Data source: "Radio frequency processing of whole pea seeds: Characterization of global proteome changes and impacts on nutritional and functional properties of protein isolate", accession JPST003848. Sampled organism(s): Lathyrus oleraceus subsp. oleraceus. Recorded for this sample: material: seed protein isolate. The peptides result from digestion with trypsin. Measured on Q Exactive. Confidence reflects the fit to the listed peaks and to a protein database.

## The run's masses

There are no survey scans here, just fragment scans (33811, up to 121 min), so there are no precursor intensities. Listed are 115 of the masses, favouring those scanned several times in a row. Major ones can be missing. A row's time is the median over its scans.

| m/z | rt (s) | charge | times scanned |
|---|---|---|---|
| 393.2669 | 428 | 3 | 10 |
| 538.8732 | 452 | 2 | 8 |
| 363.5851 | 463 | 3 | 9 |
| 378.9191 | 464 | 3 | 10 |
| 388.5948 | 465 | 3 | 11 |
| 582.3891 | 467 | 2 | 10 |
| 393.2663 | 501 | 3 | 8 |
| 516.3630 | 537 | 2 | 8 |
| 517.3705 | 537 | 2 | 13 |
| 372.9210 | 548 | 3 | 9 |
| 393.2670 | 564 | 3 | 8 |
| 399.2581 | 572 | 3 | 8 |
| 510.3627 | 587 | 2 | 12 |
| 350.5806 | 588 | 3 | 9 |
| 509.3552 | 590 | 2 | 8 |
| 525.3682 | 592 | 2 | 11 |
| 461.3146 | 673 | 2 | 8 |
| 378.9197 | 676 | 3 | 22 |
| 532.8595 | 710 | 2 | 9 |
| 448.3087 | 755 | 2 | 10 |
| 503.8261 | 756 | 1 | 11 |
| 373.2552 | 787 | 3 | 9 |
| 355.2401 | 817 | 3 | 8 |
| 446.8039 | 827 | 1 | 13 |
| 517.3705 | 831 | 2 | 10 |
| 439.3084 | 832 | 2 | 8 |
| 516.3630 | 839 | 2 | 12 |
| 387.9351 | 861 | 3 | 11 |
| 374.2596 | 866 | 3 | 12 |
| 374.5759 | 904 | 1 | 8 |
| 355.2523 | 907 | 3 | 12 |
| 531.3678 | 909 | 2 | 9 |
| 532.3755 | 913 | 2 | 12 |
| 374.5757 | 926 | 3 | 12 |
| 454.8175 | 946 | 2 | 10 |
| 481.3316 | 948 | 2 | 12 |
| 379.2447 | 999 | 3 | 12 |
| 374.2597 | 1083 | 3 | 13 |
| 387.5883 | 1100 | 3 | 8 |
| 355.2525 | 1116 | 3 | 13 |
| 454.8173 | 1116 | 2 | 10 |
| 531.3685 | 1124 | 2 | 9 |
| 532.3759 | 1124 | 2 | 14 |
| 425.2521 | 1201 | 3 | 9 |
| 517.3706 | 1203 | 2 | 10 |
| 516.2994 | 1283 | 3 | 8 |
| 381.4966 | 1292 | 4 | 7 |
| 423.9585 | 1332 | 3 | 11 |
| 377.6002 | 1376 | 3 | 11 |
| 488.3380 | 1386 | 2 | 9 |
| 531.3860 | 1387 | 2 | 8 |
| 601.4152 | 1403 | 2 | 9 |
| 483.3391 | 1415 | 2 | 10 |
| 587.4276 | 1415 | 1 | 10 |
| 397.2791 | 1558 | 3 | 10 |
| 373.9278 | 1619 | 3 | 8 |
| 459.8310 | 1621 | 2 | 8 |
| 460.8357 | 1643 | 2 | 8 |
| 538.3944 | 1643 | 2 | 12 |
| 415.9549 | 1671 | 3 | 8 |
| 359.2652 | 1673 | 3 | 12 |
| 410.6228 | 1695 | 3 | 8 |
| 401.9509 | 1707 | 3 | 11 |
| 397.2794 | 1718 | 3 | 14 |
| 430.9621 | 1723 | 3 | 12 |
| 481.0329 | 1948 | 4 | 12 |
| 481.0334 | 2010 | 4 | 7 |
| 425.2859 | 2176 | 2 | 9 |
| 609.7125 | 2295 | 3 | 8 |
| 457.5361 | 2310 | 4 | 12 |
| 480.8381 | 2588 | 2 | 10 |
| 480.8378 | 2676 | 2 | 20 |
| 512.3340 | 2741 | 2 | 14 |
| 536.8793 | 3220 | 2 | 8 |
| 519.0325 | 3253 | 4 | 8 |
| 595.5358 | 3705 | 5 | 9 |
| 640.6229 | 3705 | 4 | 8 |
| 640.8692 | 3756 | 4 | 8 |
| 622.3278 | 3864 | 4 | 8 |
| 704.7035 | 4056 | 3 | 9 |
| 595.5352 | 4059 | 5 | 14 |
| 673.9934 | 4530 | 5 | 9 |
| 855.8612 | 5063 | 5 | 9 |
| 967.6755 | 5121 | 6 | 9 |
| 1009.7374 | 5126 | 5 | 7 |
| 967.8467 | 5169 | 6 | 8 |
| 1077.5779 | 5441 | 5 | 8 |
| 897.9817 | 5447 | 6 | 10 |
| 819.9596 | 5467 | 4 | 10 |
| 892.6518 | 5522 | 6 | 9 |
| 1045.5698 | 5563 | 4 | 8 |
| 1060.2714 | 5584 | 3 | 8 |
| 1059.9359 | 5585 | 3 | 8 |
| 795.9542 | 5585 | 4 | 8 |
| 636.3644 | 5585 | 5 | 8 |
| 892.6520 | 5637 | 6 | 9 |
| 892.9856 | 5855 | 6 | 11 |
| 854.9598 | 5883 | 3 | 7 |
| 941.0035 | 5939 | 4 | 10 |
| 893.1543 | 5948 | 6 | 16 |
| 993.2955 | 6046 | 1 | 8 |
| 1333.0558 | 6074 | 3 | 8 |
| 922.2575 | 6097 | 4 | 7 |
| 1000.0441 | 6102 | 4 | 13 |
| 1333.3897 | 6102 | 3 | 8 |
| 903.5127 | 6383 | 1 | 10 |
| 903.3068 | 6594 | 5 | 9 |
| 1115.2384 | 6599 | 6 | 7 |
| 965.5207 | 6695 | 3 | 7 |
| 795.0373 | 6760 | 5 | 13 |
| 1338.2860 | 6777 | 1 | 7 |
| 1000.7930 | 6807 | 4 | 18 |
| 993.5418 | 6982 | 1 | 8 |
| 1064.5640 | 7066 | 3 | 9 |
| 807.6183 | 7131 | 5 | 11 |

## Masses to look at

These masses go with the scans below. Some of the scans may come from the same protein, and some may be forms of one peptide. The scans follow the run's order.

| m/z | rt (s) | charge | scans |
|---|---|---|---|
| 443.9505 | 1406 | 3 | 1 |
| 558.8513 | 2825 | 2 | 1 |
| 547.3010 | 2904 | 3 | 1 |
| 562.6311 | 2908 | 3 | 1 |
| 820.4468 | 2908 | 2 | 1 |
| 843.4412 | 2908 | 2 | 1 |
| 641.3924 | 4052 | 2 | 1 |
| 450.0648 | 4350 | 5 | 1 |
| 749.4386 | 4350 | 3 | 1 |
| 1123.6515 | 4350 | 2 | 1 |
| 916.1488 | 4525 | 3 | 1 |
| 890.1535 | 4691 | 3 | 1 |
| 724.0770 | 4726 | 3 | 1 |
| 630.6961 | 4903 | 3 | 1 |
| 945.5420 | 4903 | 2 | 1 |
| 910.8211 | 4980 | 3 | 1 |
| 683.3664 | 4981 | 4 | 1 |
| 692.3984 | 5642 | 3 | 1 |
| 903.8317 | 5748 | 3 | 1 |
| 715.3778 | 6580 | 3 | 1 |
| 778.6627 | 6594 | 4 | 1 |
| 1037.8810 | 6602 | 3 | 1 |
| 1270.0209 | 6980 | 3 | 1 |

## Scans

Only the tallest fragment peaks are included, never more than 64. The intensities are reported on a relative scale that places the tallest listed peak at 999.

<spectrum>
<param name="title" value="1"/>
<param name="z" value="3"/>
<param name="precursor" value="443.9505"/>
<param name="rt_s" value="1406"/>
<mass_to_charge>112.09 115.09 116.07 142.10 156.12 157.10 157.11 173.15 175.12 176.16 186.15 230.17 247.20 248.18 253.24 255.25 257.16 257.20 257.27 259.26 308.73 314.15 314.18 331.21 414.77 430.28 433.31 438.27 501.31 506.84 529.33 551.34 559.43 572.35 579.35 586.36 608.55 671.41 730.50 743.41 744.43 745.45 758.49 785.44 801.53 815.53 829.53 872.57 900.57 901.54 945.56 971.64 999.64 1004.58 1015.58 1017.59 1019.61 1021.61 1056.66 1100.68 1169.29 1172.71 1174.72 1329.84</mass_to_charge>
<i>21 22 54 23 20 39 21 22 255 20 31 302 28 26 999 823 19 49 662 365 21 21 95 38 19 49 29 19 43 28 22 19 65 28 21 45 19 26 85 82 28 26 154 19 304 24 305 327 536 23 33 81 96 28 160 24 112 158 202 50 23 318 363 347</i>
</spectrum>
Suggested sequence: [TMT6plex]-K[TMT6plex]GNAAVGVR
Confidence: high
Identified fragments: 112.09 (immonium R-NH3), 157.11 (y1-H2O), 175.12 (y1), 230.17 (cleaved tag), 257.16 (y2-NH3), 314.15 (GNAA internal), 314.18 (y3-NH3), 331.21 (y3), 430.28 (y4), 438.27 (parent-NH3+++), 501.31 (y5), 559.43 (a1), 572.35 (y6), 730.50 (a3), 743.41 (y8), 758.49 (b3), 801.53 (a4), 829.53 (b4), 872.57 (a5), 900.57 (b5), 971.64 (a6), 999.64 (b6), 1056.66 (b7), 1329.84 (parent)

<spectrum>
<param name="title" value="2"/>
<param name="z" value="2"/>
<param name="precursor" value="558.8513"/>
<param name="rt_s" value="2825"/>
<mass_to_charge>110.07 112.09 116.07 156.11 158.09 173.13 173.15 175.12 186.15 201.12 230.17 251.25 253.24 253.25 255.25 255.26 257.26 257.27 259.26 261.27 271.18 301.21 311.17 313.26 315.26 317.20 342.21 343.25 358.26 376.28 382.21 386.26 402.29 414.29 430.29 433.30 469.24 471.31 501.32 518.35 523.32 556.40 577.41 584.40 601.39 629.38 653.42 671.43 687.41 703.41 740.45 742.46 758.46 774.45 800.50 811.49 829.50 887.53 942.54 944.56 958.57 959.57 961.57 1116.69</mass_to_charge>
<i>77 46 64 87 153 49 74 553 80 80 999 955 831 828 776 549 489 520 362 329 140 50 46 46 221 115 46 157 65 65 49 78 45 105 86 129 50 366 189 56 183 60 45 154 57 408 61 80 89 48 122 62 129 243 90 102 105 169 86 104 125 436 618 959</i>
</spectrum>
Suggested sequence: [TMT6plex]-IAGISSAIR
Confidence: high
Identified fragments: 112.09 (immonium R-NH3), 158.09 (y1-NH3), 175.12 (y1), 230.17 (cleaved tag), 271.18 (y2-NH3), 315.26 (a1), 342.21 (y3-NH3), 343.25 (b1), 414.29 (b2), 471.31 (b3), 556.40 (a4), 584.40 (b4), 653.42 (b5-H2O), 671.43 (b5), 703.41 (y7), 740.45 (b6-H2O), 758.46 (b6), 774.45 (y8), 811.49 (b7-H2O), 829.50 (b7), 1116.69 (parent)

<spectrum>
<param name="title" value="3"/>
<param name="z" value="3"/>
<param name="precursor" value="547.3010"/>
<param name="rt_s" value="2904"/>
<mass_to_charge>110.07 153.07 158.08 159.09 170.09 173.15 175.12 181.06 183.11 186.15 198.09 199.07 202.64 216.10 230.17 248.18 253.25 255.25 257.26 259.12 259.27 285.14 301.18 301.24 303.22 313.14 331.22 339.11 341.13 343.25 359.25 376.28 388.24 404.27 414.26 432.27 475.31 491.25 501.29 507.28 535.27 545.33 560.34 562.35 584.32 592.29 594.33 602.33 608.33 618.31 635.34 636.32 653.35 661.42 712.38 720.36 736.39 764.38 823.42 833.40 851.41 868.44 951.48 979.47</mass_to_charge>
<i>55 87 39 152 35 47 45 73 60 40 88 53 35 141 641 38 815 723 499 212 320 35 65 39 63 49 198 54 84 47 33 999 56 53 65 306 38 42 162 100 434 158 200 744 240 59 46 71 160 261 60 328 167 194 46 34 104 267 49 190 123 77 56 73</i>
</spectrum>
Suggested sequence: [+229.1629]-TTCTQSQVWK[+229.1629]
Confidence: fairly high
Identified fragments: 159.09 (immonium W), 198.09 (QS-H2O internal), 216.10 (QS internal), 230.17 (cleaved tag), 303.22 (a1), 331.22 (b1), 359.25 (y1-NH3), 376.28 (y1), 404.27 (a2), 414.26 (b2-H2O), 432.27 (b2), 507.28 (a3), 535.27 (b3), 545.33 (y2-NH3), 562.35 (y2), 608.33 (a4), 618.31 (b4-H2O), 636.32 (b4), 661.42 (y3), 736.39 (a5), 764.38 (b5), 823.42 (a6), 833.40 (b6-H2O), 851.41 (b6), 951.48 (a7), 979.47 (b7)

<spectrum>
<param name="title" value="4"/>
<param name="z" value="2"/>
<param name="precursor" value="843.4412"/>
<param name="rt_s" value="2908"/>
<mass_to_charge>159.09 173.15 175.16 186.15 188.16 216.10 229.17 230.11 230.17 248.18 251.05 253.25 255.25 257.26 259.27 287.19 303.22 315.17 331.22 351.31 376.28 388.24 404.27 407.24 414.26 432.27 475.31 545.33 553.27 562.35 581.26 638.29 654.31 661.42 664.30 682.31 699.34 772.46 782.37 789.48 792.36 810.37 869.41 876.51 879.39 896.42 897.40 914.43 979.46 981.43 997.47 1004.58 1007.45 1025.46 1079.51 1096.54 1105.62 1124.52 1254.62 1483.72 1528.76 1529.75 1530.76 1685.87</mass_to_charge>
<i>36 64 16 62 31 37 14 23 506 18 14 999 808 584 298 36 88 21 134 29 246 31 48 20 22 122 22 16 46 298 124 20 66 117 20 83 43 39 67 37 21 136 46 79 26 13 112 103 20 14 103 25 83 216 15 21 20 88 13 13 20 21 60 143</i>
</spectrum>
Against scan 3, this peptide measures about 45.99 Da heavier. Recurring here: that scan's b1, b2, y1, y2 and y3. Shifted by that mass: scan 3's b3 to 581.26, b4 to 682.31, b5 to 810.37, b6 to 897.40, b7 to 1025.46.
Suggested sequence: [+229.1629]-TTC[+45.9877]TQSQVWK[+229.1629]
Confidence: fairly high
Identified fragments: 159.09 (immonium W), 230.17 (cleaved tag), 303.22 (a1), 315.17 (SQV internal), 331.22 (b1), 376.28 (y1), 404.27 (a2), 414.26 (b2-H2O), 432.27 (b2), 545.33 (y2-NH3), 553.27 (a3), 562.35 (y2), 581.26 (b3), 654.31 (a4), 661.42 (y3), 664.30 (b4-H2O), 682.31 (b4), 772.46 (y4-NH3), 782.37 (a5), 789.48 (y4), 792.36 (b5-H2O), 810.37 (b5), 869.41 (a6), 876.51 (y5), 879.39 (b6-H2O), 897.40 (b6), 997.47 (a7), 1004.58 (y6), 1007.45 (b7-H2O), 1025.46 (b7), 1096.54 (a8), 1105.62 (y7), 1124.52 (b8), 1254.62 (y8), 1685.87 (parent)

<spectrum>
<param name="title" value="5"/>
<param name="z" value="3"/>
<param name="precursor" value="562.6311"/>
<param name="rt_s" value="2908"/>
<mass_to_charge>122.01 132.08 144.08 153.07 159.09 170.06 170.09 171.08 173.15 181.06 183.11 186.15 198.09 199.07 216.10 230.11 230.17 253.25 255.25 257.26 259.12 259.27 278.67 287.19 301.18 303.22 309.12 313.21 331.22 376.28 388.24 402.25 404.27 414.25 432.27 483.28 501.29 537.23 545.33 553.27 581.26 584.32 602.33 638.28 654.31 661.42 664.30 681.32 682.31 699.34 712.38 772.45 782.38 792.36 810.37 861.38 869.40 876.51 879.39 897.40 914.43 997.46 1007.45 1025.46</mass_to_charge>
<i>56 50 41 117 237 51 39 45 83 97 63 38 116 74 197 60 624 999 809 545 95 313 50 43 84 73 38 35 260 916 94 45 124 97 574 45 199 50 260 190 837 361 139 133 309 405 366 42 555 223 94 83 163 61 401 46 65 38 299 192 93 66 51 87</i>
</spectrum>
Same neutral mass as scan 4, in a different charge state and at about the same time. The peaks in common include scan 4's b3, b4, b5, b6, b7, y1, y3 and y5.
Suggested sequence: [+229.1629]-TTC[+45.9877]TQSQVWK[+229.1629]
Confidence: fairly high
Identified fragments: 159.09 (immonium W), 198.09 (QS-H2O internal), 216.10 (QS internal), 230.11 (TQ internal), 230.17 (cleaved tag), 303.22 (a1), 331.22 (b1), 376.28 (y1), 404.27 (a2), 414.25 (b2-H2O), 432.27 (b2), 545.33 (y2-NH3), 553.27 (a3), 581.26 (b3), 654.31 (a4), 661.42 (y3), 664.30 (b4-H2O), 682.31 (b4), 772.45 (y4-NH3), 782.38 (a5), 792.36 (b5-H2O), 810.37 (b5), 869.40 (a6), 876.51 (y5), 879.39 (b6-H2O), 897.40 (b6), 997.46 (a7), 1007.45 (b7-H2O), 1025.46 (b7)

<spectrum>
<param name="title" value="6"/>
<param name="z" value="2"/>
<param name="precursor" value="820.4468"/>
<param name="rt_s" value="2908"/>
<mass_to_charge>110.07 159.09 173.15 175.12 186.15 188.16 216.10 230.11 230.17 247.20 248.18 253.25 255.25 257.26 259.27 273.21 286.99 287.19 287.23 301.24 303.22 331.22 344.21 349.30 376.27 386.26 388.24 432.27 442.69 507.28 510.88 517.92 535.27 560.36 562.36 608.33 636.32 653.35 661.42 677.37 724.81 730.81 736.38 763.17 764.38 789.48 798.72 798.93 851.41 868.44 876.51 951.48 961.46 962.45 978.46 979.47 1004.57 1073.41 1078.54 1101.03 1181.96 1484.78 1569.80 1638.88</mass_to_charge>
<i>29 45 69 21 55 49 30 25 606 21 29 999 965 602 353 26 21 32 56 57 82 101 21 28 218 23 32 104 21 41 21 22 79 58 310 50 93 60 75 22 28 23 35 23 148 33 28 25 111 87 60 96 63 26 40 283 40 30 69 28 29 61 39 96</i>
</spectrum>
Same neutral mass as scan 3, in a different charge state and at about the same time. Shared peaks include scan 3's b3, b4, b5, b6, b7, y1, y2 and y3.
Suggested sequence: [+229.1629]-TTCTQSQVWK[+229.1629]
Confidence: fairly high
Identified fragments: 159.09 (immonium W), 230.17 (cleaved tag), 303.22 (a1), 331.22 (b1), 376.27 (y1), 432.27 (b2), 507.28 (a3), 535.27 (b3), 562.36 (y2), 608.33 (a4), 636.32 (b4), 661.42 (y3), 736.38 (a5), 764.38 (b5), 789.48 (y4), 851.41 (b6), 876.51 (y5), 951.48 (a7), 961.46 (b7-H2O), 979.47 (b7), 1004.57 (y6), 1078.54 (b8)

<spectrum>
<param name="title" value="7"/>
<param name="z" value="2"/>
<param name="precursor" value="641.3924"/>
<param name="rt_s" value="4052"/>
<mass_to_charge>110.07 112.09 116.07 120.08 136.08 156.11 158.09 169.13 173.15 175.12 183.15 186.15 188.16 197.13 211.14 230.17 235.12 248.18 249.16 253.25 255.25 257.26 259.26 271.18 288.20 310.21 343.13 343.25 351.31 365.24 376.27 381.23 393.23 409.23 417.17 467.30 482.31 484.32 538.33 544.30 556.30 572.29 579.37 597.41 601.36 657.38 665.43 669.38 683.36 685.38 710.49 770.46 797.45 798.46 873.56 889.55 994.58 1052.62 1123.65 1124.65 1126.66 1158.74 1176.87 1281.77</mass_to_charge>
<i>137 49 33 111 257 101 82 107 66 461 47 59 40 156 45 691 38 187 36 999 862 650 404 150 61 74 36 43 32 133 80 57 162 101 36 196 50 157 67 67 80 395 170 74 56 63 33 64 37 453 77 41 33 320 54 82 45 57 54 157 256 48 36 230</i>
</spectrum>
Suggested sequence: unknown

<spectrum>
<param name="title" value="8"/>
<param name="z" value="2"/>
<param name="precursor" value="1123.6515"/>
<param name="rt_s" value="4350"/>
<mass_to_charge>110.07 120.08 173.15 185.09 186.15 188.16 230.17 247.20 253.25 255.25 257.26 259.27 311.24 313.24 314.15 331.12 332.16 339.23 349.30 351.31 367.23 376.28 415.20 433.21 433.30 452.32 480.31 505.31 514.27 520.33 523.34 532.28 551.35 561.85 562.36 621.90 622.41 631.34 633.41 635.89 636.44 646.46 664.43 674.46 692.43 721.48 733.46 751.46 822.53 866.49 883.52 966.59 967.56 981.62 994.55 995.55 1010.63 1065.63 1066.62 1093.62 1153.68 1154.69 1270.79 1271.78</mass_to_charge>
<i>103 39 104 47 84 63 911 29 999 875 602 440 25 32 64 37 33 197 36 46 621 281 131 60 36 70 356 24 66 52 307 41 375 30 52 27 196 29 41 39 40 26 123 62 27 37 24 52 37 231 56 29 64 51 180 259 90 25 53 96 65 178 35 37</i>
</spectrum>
Suggested sequence: [TMT6plex]-HLALSDQVPSFTVVFK[TMT6plex]
Confidence: high
Identified fragments: 110.07 (immonium H), 120.08 (immonium F), 230.17 (cleaved tag), 314.15 (PSF-H2O internal), 331.12 (SDQ internal), 332.16 (PSF internal), 339.23 (a1), 367.23 (b1), 376.28 (y1), 433.21 (PSFT internal), 452.32 (a2), 480.31 (b2), 523.34 (y2), 532.28 (PSFTV internal), 551.35 (b3), 622.41 (y3), 631.34 (PSFTVV internal), 636.44 (a4), 664.43 (b4), 721.48 (y4), 733.46 (b5-H2O), 751.46 (b5), 822.53 (y5), 866.49 (b6), 994.55 (b7), 1065.63 (a8), 1093.62 (b8), 1153.68 (y8)

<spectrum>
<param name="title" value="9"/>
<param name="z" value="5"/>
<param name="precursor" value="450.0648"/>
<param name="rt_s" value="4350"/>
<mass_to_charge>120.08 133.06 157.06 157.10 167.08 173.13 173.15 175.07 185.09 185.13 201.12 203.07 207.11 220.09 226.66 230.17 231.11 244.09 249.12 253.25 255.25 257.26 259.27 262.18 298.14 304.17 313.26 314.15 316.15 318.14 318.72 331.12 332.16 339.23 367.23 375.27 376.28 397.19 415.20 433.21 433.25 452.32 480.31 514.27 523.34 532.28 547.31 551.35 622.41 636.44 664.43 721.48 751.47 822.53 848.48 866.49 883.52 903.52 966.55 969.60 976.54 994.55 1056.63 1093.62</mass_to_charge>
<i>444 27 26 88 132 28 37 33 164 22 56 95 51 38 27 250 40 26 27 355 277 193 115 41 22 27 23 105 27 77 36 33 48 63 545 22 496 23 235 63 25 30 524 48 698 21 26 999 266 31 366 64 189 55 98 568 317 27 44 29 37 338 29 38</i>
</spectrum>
The same neutral mass as scan 8, in a different charge state and at about the same time. Recurring here: scan 8's b6, b7, b8, y1, y2, y3, y4 and y5.
Suggested sequence: [TMT6plex]-HLALSDQVPSFTVVFK[TMT6plex]
Confidence: high
Identified fragments: 120.08 (immonium F), 157.10 (PS-CO internal), 167.08 (PS-H2O internal), 173.13 (LS-CO internal), 175.07 (SD-CO internal), 185.09 (PS internal), 185.13 (LA internal), 201.12 (LS internal), 203.07 (SD internal), 230.17 (cleaved tag), 231.11 (FT-H2O internal), 244.09 (DQ internal), 249.12 (FT internal), 298.14 (LSD-H2O internal), 314.15 (PSF-H2O internal), 316.15 (LSD internal), 331.12 (SDQ internal), 332.16 (PSF internal), 339.23 (a1), 367.23 (b1), 376.28 (y1), 433.21 (PSFT internal), 452.32 (a2), 480.31 (b2), 523.34 (y2), 532.28 (PSFTV internal), 547.31 (b8++), 551.35 (b3), 622.41 (y3), 636.44 (a4), 664.43 (b4), 721.48 (y4), 751.47 (b5), 822.53 (y5), 848.48 (y13++), 866.49 (b6), 966.55 (a7), 969.60 (y6), 976.54 (b7-H2O), 994.55 (b7), 1056.63 (y7), 1093.62 (b8)

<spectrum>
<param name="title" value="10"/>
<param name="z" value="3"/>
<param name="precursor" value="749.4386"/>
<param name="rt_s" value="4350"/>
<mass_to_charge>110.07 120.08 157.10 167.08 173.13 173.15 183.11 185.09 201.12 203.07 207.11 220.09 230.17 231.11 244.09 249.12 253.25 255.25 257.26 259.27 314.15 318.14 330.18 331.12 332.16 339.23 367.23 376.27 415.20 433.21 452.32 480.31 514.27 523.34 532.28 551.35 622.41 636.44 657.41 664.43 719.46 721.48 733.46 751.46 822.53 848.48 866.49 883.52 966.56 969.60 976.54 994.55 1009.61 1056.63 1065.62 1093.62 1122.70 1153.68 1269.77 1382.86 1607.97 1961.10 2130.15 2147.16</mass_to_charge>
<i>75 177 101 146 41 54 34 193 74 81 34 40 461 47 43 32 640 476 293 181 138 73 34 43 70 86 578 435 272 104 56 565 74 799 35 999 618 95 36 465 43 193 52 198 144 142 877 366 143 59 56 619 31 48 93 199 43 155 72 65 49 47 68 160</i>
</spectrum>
Same neutral mass as scan 8, in a different charge state and at about the same time. The peaks in common include that scan's b7, b8, y1, y2, y3, y4, y5 and y8.
Suggested sequence: [TMT6plex]-HLALSDQVPSFTVVFK[TMT6plex]
Confidence: high
Identified fragments: 110.07 (immonium H), 120.08 (immonium F), 157.10 (PS-CO internal), 167.08 (PS-H2O internal), 173.13 (LS-CO internal), 183.11 (LS-H2O internal), 185.09 (PS internal), 201.12 (LS internal), 203.07 (SD internal), 230.17 (cleaved tag), 231.11 (FT-H2O internal), 244.09 (DQ internal), 249.12 (FT internal), 314.15 (PSF-H2O internal), 331.12 (SDQ internal), 332.16 (PSF internal), 339.23 (a1), 367.23 (b1), 376.27 (y1), 433.21 (PSFT internal), 452.32 (a2), 480.31 (b2), 523.34 (y2), 532.28 (PSFTV internal), 551.35 (b3), 622.41 (y3), 636.44 (a4), 664.43 (b4), 721.48 (y4), 733.46 (b5-H2O), 751.46 (b5), 822.53 (y5), 848.48 (y13++), 866.49 (b6), 966.56 (a7), 969.60 (y6), 976.54 (b7-H2O), 994.55 (b7), 1056.63 (y7), 1065.62 (a8), 1093.62 (b8), 1153.68 (y8)

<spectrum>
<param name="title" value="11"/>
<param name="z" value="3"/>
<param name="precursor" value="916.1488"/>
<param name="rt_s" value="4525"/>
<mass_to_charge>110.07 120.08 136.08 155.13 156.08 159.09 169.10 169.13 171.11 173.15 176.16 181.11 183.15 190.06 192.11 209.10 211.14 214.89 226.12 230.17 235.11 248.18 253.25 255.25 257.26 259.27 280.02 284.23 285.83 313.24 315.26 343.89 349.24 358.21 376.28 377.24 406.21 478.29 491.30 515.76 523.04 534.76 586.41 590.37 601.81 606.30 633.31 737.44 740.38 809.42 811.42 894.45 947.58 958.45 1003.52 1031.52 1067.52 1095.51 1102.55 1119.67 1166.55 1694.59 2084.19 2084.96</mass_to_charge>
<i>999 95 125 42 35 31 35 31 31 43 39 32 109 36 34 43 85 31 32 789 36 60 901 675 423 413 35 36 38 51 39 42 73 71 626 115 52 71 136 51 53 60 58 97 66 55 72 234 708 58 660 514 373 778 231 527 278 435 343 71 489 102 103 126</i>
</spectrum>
Suggested sequence: [TMT6plex]-FTFDAM[Oxidation]HAVAGAYATPIFVDK[TMT6plex]
Confidence: high
Identified fragments: 110.07 (immonium H), 120.08 (immonium F), 136.08 (immonium Y), 171.11 (AV internal), 181.11 (HA-CO internal), 183.15 (PI-CO internal), 209.10 (HA internal), 211.14 (PI internal), 230.17 (cleaved tag), 235.11 (AY internal), 349.24 (a1), 358.21 (PIF internal), 376.28 (y1), 377.24 (b1), 478.29 (b2), 491.30 (y2), 590.37 (y3), 633.31 (b9++), 737.44 (y4), 740.38 (b4), 811.42 (b5), 894.45 (b6-CH4SO), 947.58 (y6), 958.45 (b6), 1067.52 (a7), 1095.51 (b7), 1102.55 (b8-CH4SO), 1119.67 (y8), 1166.55 (b8)

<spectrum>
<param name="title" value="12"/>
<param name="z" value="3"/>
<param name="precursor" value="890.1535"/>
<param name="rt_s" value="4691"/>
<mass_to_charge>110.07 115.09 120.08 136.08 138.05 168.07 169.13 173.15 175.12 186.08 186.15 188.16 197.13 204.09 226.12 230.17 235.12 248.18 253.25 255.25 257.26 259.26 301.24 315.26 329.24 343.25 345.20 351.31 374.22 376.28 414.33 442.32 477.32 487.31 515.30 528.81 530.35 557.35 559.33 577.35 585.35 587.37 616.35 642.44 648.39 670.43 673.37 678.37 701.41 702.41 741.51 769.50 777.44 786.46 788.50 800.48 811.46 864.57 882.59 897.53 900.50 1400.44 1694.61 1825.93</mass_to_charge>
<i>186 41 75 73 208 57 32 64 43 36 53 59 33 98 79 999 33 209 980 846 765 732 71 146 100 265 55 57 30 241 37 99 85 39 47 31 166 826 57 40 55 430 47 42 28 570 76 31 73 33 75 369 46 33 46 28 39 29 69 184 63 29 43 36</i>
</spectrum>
Suggested sequence: unknown
Several fragments fit a peptide of similar m/z: [TMT6plex]-LVDLVIPVNGPGK[TMT6plex] (2+), giving 376.28 (y1), 442.32 (b2), 530.35 (y3), 557.35 (b3), 587.37 (y4), 670.43 (b4), 701.41 (y5), 769.50 (b5), 800.48 (y6), 882.59 (b6)

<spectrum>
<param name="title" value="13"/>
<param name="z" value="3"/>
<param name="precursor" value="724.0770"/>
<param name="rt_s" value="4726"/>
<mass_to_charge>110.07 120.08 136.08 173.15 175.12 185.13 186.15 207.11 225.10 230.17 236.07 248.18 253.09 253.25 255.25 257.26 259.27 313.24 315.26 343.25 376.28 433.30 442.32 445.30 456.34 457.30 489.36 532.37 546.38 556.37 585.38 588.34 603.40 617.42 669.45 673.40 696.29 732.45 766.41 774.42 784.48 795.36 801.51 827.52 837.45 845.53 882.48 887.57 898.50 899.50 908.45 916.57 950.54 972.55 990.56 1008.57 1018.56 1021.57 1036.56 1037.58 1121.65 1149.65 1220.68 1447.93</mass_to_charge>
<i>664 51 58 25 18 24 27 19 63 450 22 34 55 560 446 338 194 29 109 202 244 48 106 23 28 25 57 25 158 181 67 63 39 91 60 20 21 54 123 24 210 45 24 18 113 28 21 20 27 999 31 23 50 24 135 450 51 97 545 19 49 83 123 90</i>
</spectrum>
Suggested sequence: [+229.1629]-IVNLDDHIALAC[+45.9877]AGLK[+229.1629]
Confidence: fairly high
Identified fragments: 110.07 (immonium H), 185.13 (IA internal), 225.10 (DH-CO internal), 230.17 (cleaved tag), 253.09 (DH internal), 315.26 (a1), 343.25 (b1), 376.28 (y1), 442.32 (b2), 489.36 (y2), 546.38 (y3), 556.37 (b3), 617.42 (y4), 669.45 (b4), 766.41 (y5), 784.48 (b5), 837.45 (y6), 882.48 (b6-NH3), 899.50 (b6), 950.54 (y7), 1008.57 (a7), 1021.57 (y8), 1036.56 (b7), 1121.65 (a8), 1149.65 (b8), 1220.68 (b9)
Likely co-fragmented peptide: [TMT6plex]-ILEFIAVGK[TMT6plex] (2+), giving 433.30 (y2), 456.34 (b2), 532.37 (y3), 585.38 (b3), 603.40 (y4), 732.45 (b4), 845.53 (b5), 916.57 (b6)

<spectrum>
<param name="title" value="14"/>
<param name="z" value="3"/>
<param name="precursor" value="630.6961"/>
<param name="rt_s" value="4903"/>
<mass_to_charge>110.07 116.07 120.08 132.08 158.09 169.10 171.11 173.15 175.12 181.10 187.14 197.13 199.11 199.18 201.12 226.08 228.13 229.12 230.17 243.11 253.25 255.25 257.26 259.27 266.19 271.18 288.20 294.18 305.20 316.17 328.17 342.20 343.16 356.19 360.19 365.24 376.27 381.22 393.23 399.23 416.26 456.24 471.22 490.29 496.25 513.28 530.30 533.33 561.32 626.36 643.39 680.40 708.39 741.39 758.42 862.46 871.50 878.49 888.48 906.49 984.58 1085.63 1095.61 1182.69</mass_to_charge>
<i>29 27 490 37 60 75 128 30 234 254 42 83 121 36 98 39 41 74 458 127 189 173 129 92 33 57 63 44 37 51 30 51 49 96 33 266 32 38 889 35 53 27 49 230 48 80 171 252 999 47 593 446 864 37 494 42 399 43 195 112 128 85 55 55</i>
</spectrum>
Suggested sequence: [TMT6plex]-YPAFPTILDINQIR
Confidence: high
Identified fragments: 120.08 (immonium F), 158.09 (y1-NH3), 169.10 (PA internal), 171.11 (PT-CO internal), 175.12 (y1), 181.10 (PT-H2O internal), 199.11 (PT internal), 201.12 (LD-CO internal), 228.13 (IN internal), 229.12 (LD internal), 230.17 (cleaved tag), 243.11 (NQ internal), 271.18 (y2-NH3), 288.20 (y2), 316.17 (PAF internal), 342.20 (ILD internal), 343.16 (DIN internal), 356.19 (INQ internal), 365.24 (a1), 393.23 (b1), 399.23 (y3-NH3), 416.26 (y3), 456.24 (LDIN internal), 471.22 (DINQ internal), 490.29 (b2), 513.28 (y4-NH3), 530.30 (y4), 533.33 (a3), 561.32 (b3), 626.36 (y5-NH3), 643.39 (y5), 680.40 (a4), 708.39 (b4), 741.39 (y6-NH3), 758.42 (y6), 871.50 (y7), 878.49 (a6), 888.48 (b6-H2O), 906.49 (b6), 984.58 (y8), 1085.63 (y9), 1182.69 (y10)

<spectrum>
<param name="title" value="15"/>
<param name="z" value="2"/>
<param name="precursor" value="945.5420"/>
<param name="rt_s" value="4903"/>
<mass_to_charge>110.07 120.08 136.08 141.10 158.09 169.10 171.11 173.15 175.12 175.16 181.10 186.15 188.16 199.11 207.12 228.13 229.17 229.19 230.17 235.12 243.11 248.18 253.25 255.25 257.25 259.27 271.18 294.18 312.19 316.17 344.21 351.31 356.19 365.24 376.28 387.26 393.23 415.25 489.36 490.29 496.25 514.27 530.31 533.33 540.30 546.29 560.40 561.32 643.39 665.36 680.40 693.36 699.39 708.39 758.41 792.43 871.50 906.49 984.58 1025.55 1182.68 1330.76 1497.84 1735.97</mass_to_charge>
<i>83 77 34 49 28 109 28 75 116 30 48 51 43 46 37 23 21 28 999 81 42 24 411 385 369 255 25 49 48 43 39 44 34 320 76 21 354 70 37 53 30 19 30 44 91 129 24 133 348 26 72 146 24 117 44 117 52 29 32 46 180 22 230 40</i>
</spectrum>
The same neutral mass as scan 14, at another charge and at about the same time. The peaks in common include scan 14's b6, y1, y4, y5, y6, y7, y8 and y10.
Suggested sequence: [TMT6plex]-YPAFPTILDINQIR
Confidence: high
Identified fragments: 120.08 (immonium F), 136.08 (immonium Y), 158.09 (y1-NH3), 175.12 (y1), 230.17 (cleaved tag), 271.18 (y2-NH3), 294.18 (PTI-H2O internal), 312.19 (PTI internal), 316.17 (PAF internal), 356.19 (INQ internal), 365.24 (a1), 393.23 (b1), 490.29 (b2), 530.31 (y4), 533.33 (a3), 540.30 (PTILD internal), 561.32 (b3), 643.39 (y5), 680.40 (a4), 708.39 (b4), 758.41 (y6), 871.50 (y7), 906.49 (b6), 984.58 (y8), 1182.68 (y10), 1497.84 (y13)

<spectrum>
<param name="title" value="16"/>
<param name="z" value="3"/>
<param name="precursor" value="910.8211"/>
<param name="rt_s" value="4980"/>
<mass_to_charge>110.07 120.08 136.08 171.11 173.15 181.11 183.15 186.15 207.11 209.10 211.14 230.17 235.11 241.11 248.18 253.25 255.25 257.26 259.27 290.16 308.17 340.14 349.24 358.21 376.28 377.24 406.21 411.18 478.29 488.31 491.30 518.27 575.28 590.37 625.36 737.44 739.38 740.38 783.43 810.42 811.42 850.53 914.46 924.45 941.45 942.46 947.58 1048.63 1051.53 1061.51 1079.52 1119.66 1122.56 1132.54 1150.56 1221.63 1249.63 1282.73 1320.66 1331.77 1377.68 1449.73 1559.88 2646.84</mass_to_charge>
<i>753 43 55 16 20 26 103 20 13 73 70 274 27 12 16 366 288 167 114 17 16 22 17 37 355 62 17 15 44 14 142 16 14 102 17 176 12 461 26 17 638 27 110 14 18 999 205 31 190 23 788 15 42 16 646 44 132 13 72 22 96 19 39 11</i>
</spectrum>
Relative to scan 11, the neutral mass is about 15.98 Da lighter. Shared peaks include scan 11's b4, b5, y1, y2, y3, y4, y6 and y8. Shifted by that mass: scan 11's b6 to 942.46, b7 to 1079.52, b8 to 1150.56.
Suggested sequence: [TMT6plex]-FTFDAMHAVAGAYATPIFVDK[TMT6plex]
Confidence: high
Identified fragments: 110.07 (immonium H), 120.08 (immonium F), 136.08 (immonium Y), 171.11 (AV internal), 181.11 (HA-CO internal), 183.15 (PI-CO internal), 209.10 (HA internal), 211.14 (PI internal), 230.17 (cleaved tag), 308.17 (HAV internal), 340.14 (AMH internal), 349.24 (a1), 358.21 (PIF internal), 376.28 (y1), 377.24 (b1), 411.18 (AMHA internal), 478.29 (b2), 491.30 (y2), 590.37 (y3), 625.36 (b3), 737.44 (y4), 740.38 (b4), 783.43 (a5), 811.42 (b5), 850.53 (y5), 914.46 (a6), 924.45 (b6-H2O), 942.46 (b6), 947.58 (y6), 1048.63 (y7), 1051.53 (a7), 1061.51 (b7-H2O), 1079.52 (b7), 1119.66 (y8), 1122.56 (a8), 1132.54 (b8-H2O), 1150.56 (b8), 1221.63 (a9), 1249.63 (b9), 1282.73 (y9), 1320.66 (b10), 1377.68 (b11)

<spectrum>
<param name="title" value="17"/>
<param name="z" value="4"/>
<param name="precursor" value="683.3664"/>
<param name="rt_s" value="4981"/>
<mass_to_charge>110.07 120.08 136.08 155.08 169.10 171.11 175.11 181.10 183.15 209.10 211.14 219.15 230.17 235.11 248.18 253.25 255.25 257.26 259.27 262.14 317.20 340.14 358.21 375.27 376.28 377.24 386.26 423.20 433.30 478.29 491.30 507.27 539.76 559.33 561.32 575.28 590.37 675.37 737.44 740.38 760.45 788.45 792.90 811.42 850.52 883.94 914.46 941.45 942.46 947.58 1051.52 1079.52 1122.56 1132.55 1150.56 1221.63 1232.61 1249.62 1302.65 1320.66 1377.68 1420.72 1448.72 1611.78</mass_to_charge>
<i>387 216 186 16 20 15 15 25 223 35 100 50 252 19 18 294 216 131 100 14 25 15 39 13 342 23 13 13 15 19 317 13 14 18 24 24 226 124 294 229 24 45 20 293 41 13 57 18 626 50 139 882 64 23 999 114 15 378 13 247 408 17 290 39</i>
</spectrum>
Same neutral mass as scan 16, at another charge and at about the same time. The peaks in common include that scan's b10, b11, y1, y2, y3, y4, y5 and y6.
Suggested sequence: [TMT6plex]-FTFDAMHAVAGAYATPIFVDK[TMT6plex]
Confidence: high
Identified fragments: 110.07 (immonium H), 120.08 (immonium F), 136.08 (immonium Y), 171.11 (AV internal), 183.15 (PI-CO internal), 209.10 (HA internal), 211.14 (PI internal), 230.17 (cleaved tag), 235.11 (AY internal), 340.14 (AMH internal), 358.21 (PIF internal), 376.28 (y1), 377.24 (b1), 478.29 (b2), 491.30 (y2), 590.37 (y3), 737.44 (y4), 740.38 (b4), 811.42 (b5), 850.52 (y5), 914.46 (a6), 942.46 (b6), 947.58 (y6), 1051.52 (a7), 1079.52 (b7), 1122.56 (a8), 1132.55 (b8-H2O), 1150.56 (b8), 1221.63 (a9), 1249.62 (b9), 1302.65 (b10-H2O), 1320.66 (b10), 1377.68 (b11), 1420.72 (a12), 1448.72 (b12), 1611.78 (b13)

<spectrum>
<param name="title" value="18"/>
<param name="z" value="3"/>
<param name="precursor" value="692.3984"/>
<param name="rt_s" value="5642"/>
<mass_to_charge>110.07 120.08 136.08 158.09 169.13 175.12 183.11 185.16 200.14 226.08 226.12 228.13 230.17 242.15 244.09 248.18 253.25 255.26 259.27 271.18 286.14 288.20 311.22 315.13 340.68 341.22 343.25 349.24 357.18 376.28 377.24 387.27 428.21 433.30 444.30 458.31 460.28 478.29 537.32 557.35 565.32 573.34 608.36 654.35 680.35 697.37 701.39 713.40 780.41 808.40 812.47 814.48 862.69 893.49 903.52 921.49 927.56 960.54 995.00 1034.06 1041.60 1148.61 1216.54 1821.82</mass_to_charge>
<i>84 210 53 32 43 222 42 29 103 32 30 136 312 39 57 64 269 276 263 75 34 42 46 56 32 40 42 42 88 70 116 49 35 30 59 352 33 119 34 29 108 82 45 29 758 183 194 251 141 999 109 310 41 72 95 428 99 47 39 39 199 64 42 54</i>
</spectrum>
Suggested sequence: [TMT6plex]-FTSDQLINILQDAVIR
Confidence: high
Identified fragments: 120.08 (immonium F), 158.09 (y1-NH3), 175.12 (y1), 200.14 (IN-CO internal), 228.13 (IN internal), 230.17 (cleaved tag), 242.15 (QL internal), 244.09 (DQ internal), 271.18 (y2-NH3), 286.14 (DAV internal), 288.20 (y2), 315.13 (QDA internal), 341.22 (LIN internal), 349.24 (a1), 357.18 (DQL internal), 377.24 (b1), 387.27 (y3), 428.21 (LQDA internal), 458.31 (y4), 460.28 (b2-H2O), 478.29 (b2), 537.32 (a3), 565.32 (b3), 573.34 (y5), 680.35 (b4), 701.39 (y6), 780.41 (a5), 808.40 (b5), 814.48 (y7), 893.49 (a6), 921.49 (b6), 927.56 (y8), 1041.60 (y9), 1148.61 (b8)

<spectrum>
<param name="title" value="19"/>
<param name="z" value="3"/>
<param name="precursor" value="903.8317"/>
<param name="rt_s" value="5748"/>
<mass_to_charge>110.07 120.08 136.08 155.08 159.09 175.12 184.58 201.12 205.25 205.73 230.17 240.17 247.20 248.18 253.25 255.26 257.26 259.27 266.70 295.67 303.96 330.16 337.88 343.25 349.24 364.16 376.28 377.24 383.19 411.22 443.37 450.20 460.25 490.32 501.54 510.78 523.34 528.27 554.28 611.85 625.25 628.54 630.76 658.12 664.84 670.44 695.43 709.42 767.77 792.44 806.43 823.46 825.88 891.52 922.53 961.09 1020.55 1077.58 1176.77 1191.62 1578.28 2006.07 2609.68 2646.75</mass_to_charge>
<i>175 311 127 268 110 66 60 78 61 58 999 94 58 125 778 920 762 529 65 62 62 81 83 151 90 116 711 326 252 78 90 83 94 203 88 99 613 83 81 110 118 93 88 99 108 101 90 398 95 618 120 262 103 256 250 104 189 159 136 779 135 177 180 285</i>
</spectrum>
Suggested sequence: [TMT6plex]-FLSTGGVEGNPGIDTIVNWFK[TMT6plex]
Confidence: high
Identified fragments: 120.08 (immonium F), 159.09 (immonium W), 230.17 (cleaved tag), 330.16 (IDT internal), 349.24 (a1), 376.28 (y1), 377.24 (b1), 383.19 (PGID internal), 490.32 (b2), 523.34 (y2), 709.42 (y3), 792.44 (b6), 823.46 (y4), 891.52 (b7), 922.53 (y5), 1020.55 (b8), 1077.58 (b9), 1191.62 (b10)

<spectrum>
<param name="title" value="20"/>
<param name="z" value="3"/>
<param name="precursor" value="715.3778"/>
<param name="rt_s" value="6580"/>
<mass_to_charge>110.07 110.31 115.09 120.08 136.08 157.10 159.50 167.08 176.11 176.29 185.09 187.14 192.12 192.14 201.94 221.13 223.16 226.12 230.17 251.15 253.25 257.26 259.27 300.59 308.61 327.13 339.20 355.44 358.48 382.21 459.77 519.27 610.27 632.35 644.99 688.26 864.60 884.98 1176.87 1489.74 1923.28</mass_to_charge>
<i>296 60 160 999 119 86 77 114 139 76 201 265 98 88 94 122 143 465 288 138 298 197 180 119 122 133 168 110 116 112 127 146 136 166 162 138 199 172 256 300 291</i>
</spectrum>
Suggested sequence: unknown

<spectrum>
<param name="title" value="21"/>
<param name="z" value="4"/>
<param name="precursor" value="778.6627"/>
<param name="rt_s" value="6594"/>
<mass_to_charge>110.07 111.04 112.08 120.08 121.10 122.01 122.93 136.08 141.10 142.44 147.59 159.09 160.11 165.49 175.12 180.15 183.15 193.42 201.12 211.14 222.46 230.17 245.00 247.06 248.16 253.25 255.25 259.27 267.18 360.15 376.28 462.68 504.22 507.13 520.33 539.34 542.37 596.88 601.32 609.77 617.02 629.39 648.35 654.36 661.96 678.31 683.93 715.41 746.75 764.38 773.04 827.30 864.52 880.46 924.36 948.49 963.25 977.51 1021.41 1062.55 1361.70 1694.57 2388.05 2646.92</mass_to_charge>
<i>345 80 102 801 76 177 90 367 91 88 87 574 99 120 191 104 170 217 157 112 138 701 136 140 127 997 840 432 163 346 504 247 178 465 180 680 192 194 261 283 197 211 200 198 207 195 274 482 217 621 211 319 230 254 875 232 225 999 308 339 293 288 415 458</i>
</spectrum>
Suggested sequence: [TMT6plex]-QENYLANWIQALFNSLPPEDYK[TMT6plex]
Confidence: fairly high
Identified fragments: 120.08 (immonium F), 136.08 (immonium Y), 159.09 (immonium W), 230.17 (cleaved tag), 376.28 (y1), 539.34 (y2), 601.32 (b3), 654.36 (y3), 764.38 (b4), 880.46 (y5), 948.49 (b6), 977.51 (y6), 1062.55 (b7), 1361.70 (b9)

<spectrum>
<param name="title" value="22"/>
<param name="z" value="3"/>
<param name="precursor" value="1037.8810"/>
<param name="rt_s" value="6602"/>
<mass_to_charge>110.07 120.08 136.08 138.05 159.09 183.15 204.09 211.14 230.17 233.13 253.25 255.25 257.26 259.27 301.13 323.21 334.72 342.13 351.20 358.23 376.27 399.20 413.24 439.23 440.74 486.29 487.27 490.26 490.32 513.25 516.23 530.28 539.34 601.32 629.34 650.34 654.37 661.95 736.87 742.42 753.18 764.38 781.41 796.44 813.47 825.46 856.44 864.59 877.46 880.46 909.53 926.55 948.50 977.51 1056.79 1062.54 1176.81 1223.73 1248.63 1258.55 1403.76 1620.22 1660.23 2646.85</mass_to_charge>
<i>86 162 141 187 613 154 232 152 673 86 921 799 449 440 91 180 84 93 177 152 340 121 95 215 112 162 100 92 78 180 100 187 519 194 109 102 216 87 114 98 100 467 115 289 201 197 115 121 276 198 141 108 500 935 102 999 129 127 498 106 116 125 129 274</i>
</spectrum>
Same neutral mass as scan 21, at another charge and at about the same time. The peaks in common include that scan's b4, b6, b7, y1, y2, y3, y5 and y6.
Suggested sequence: [TMT6plex]-QENYLANWIQALFNSLPPEDYK[TMT6plex]
Confidence: high
Identified fragments: 120.08 (immonium F), 136.08 (immonium Y), 159.09 (immonium W), 183.15 (LP-CO internal), 211.14 (LP internal), 230.17 (cleaved tag), 301.13 (NW internal), 342.13 (PED internal), 358.23 (b1), 376.27 (y1), 440.74 (y5++), 487.27 (b2), 539.34 (y2), 601.32 (b3), 654.37 (y3), 764.38 (b4), 877.46 (b5), 880.46 (y5), 948.50 (b6), 977.51 (y6), 1062.54 (b7), 1248.63 (b8)

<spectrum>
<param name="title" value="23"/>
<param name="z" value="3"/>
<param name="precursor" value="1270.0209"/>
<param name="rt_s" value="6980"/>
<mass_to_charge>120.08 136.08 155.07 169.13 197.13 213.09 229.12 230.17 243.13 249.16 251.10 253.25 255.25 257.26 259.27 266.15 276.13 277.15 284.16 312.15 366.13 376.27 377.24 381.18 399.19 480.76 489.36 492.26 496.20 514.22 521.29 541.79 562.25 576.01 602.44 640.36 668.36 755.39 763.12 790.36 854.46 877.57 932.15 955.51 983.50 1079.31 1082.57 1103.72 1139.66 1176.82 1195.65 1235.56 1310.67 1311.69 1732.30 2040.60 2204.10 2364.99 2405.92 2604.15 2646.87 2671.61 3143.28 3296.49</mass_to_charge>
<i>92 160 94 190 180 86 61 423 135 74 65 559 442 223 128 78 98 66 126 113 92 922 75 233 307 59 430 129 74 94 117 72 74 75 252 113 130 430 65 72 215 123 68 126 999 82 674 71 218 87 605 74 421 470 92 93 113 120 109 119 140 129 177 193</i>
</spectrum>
Suggested sequence: [TMT6plex]-FGSFSVEVIDPVSDYLELLETVFDFQLIK[TMT6plex]
Confidence: high
Identified fragments: 120.08 (immonium F), 136.08 (immonium Y), 169.13 (PV-CO internal), 197.13 (PV internal), 213.09 (DP internal), 229.12 (VE internal), 230.17 (cleaved tag), 243.13 (LE internal), 249.16 (YL-CO internal), 266.15 (PVS-H2O internal), 276.13 (FQ internal), 277.15 (YL internal), 284.16 (PVS internal), 312.15 (DPV internal), 366.13 (SDY internal), 376.27 (y1), 377.24 (b1), 399.19 (DPVS internal), 489.36 (y2), 521.29 (b3), 562.25 (PVSDY internal), 602.44 (y3), 640.36 (a4), 668.36 (b4), 755.39 (b5), 854.46 (b6), 877.57 (y5), 955.51 (a7), 983.50 (b7), 1082.57 (b8), 1139.66 (y7), 1195.65 (b9), 1310.67 (b10)

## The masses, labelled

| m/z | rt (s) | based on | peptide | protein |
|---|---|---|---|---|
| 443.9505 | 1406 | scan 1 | [TMT6plex]-K[TMT6plex]GNAAVGVR | Proteasome subunit alpha type (A0A9D5AU69) |
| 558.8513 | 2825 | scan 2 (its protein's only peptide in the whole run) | [TMT6plex]-IAGISSAIR | adenine phosphoribosyltransferase (A0A9D5ADT9) (rests on one peptide) |
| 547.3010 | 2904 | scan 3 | [+229.1629]-TTCTQSQVWK[+229.1629] | Uncharacterized protein (A0A9D5BK51) |
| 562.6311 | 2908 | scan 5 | [+229.1629]-TTC[+45.9877]TQSQVWK[+229.1629] | Uncharacterized protein (A0A9D5BK51) |
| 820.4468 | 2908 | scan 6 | [+229.1629]-TTCTQSQVWK[+229.1629] | Uncharacterized protein (A0A9D5BK51) |
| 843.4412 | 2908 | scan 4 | [+229.1629]-TTC[+45.9877]TQSQVWK[+229.1629] | Uncharacterized protein (A0A9D5BK51) |
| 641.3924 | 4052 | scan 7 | unknown | - |
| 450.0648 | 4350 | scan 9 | [TMT6plex]-HLALSDQVPSFTVVFK[TMT6plex] | Uncharacterized protein (A0A9D5BK51) |
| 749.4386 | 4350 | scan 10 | [TMT6plex]-HLALSDQVPSFTVVFK[TMT6plex] | Uncharacterized protein (A0A9D5BK51) |
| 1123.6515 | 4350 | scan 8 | [TMT6plex]-HLALSDQVPSFTVVFK[TMT6plex] | Uncharacterized protein (A0A9D5BK51) |
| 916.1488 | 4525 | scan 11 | [TMT6plex]-FTFDAM[Oxidation]HAVAGAYATPIFVDK[TMT6plex] | PGMP |
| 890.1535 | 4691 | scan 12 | unknown | - |
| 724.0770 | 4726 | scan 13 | [+229.1629]-IVNLDDHIALAC[+45.9877]AGLK[+229.1629] | Proteasome subunit alpha type (A0A9D5AU69) |
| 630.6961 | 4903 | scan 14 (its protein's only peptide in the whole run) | [TMT6plex]-YPAFPTILDINQIR | 3-hydroxyacyl-[acyl-carrier-protein] dehydratase (A0A9D4VLV9) (rests on one peptide) |
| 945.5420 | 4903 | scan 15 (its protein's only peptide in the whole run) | [TMT6plex]-YPAFPTILDINQIR | 3-hydroxyacyl-[acyl-carrier-protein] dehydratase (A0A9D4VLV9) (rests on one peptide) |
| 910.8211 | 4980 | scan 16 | [TMT6plex]-FTFDAMHAVAGAYATPIFVDK[TMT6plex] | PGMP |
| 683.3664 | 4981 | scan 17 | [TMT6plex]-FTFDAMHAVAGAYATPIFVDK[TMT6plex] | PGMP |
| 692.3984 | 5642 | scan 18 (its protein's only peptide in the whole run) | [TMT6plex]-FTSDQLINILQDAVIR | RRM domain-containing protein (A0A9D5AVK0) (rests on one peptide) |
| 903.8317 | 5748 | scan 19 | [TMT6plex]-FLSTGGVEGNPGIDTIVNWFK[TMT6plex] | Uncharacterized protein (A0A9D5BK51) |
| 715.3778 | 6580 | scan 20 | unknown | - |
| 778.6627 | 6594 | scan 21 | [TMT6plex]-QENYLANWIQALFNSLPPEDYK[TMT6plex] | PGMP |
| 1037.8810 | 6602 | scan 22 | [TMT6plex]-QENYLANWIQALFNSLPPEDYK[TMT6plex] | PGMP |
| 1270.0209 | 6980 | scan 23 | [TMT6plex]-FGSFSVEVIDPVSDYLELLETVFDFQLIK[TMT6plex] | PGMP |

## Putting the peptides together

- Scans 1 and 13: 2 peptides of Proteasome subunit alpha type (KIW84_043071, A0A9D5AU69). These scans cover residues 29-37 and 63-78 of its 249 residues.
- Scans 3, 4, 5, 6, 8, 9, 10 and 19: 3 peptides of Uncharacterized protein (KIW84_013360, A0A9D5BK51). These scans cover residues 112-121, 131-151 and 188-203 of its 205 residues.
- Scans 11, 16, 17, 21, 22 and 23: 3 peptides of Phosphoglucomutase, chloroplastic (PGMP, Q9SM59). These scans cover residues 99-120, 242-270 and 280-300 of its 626 residues.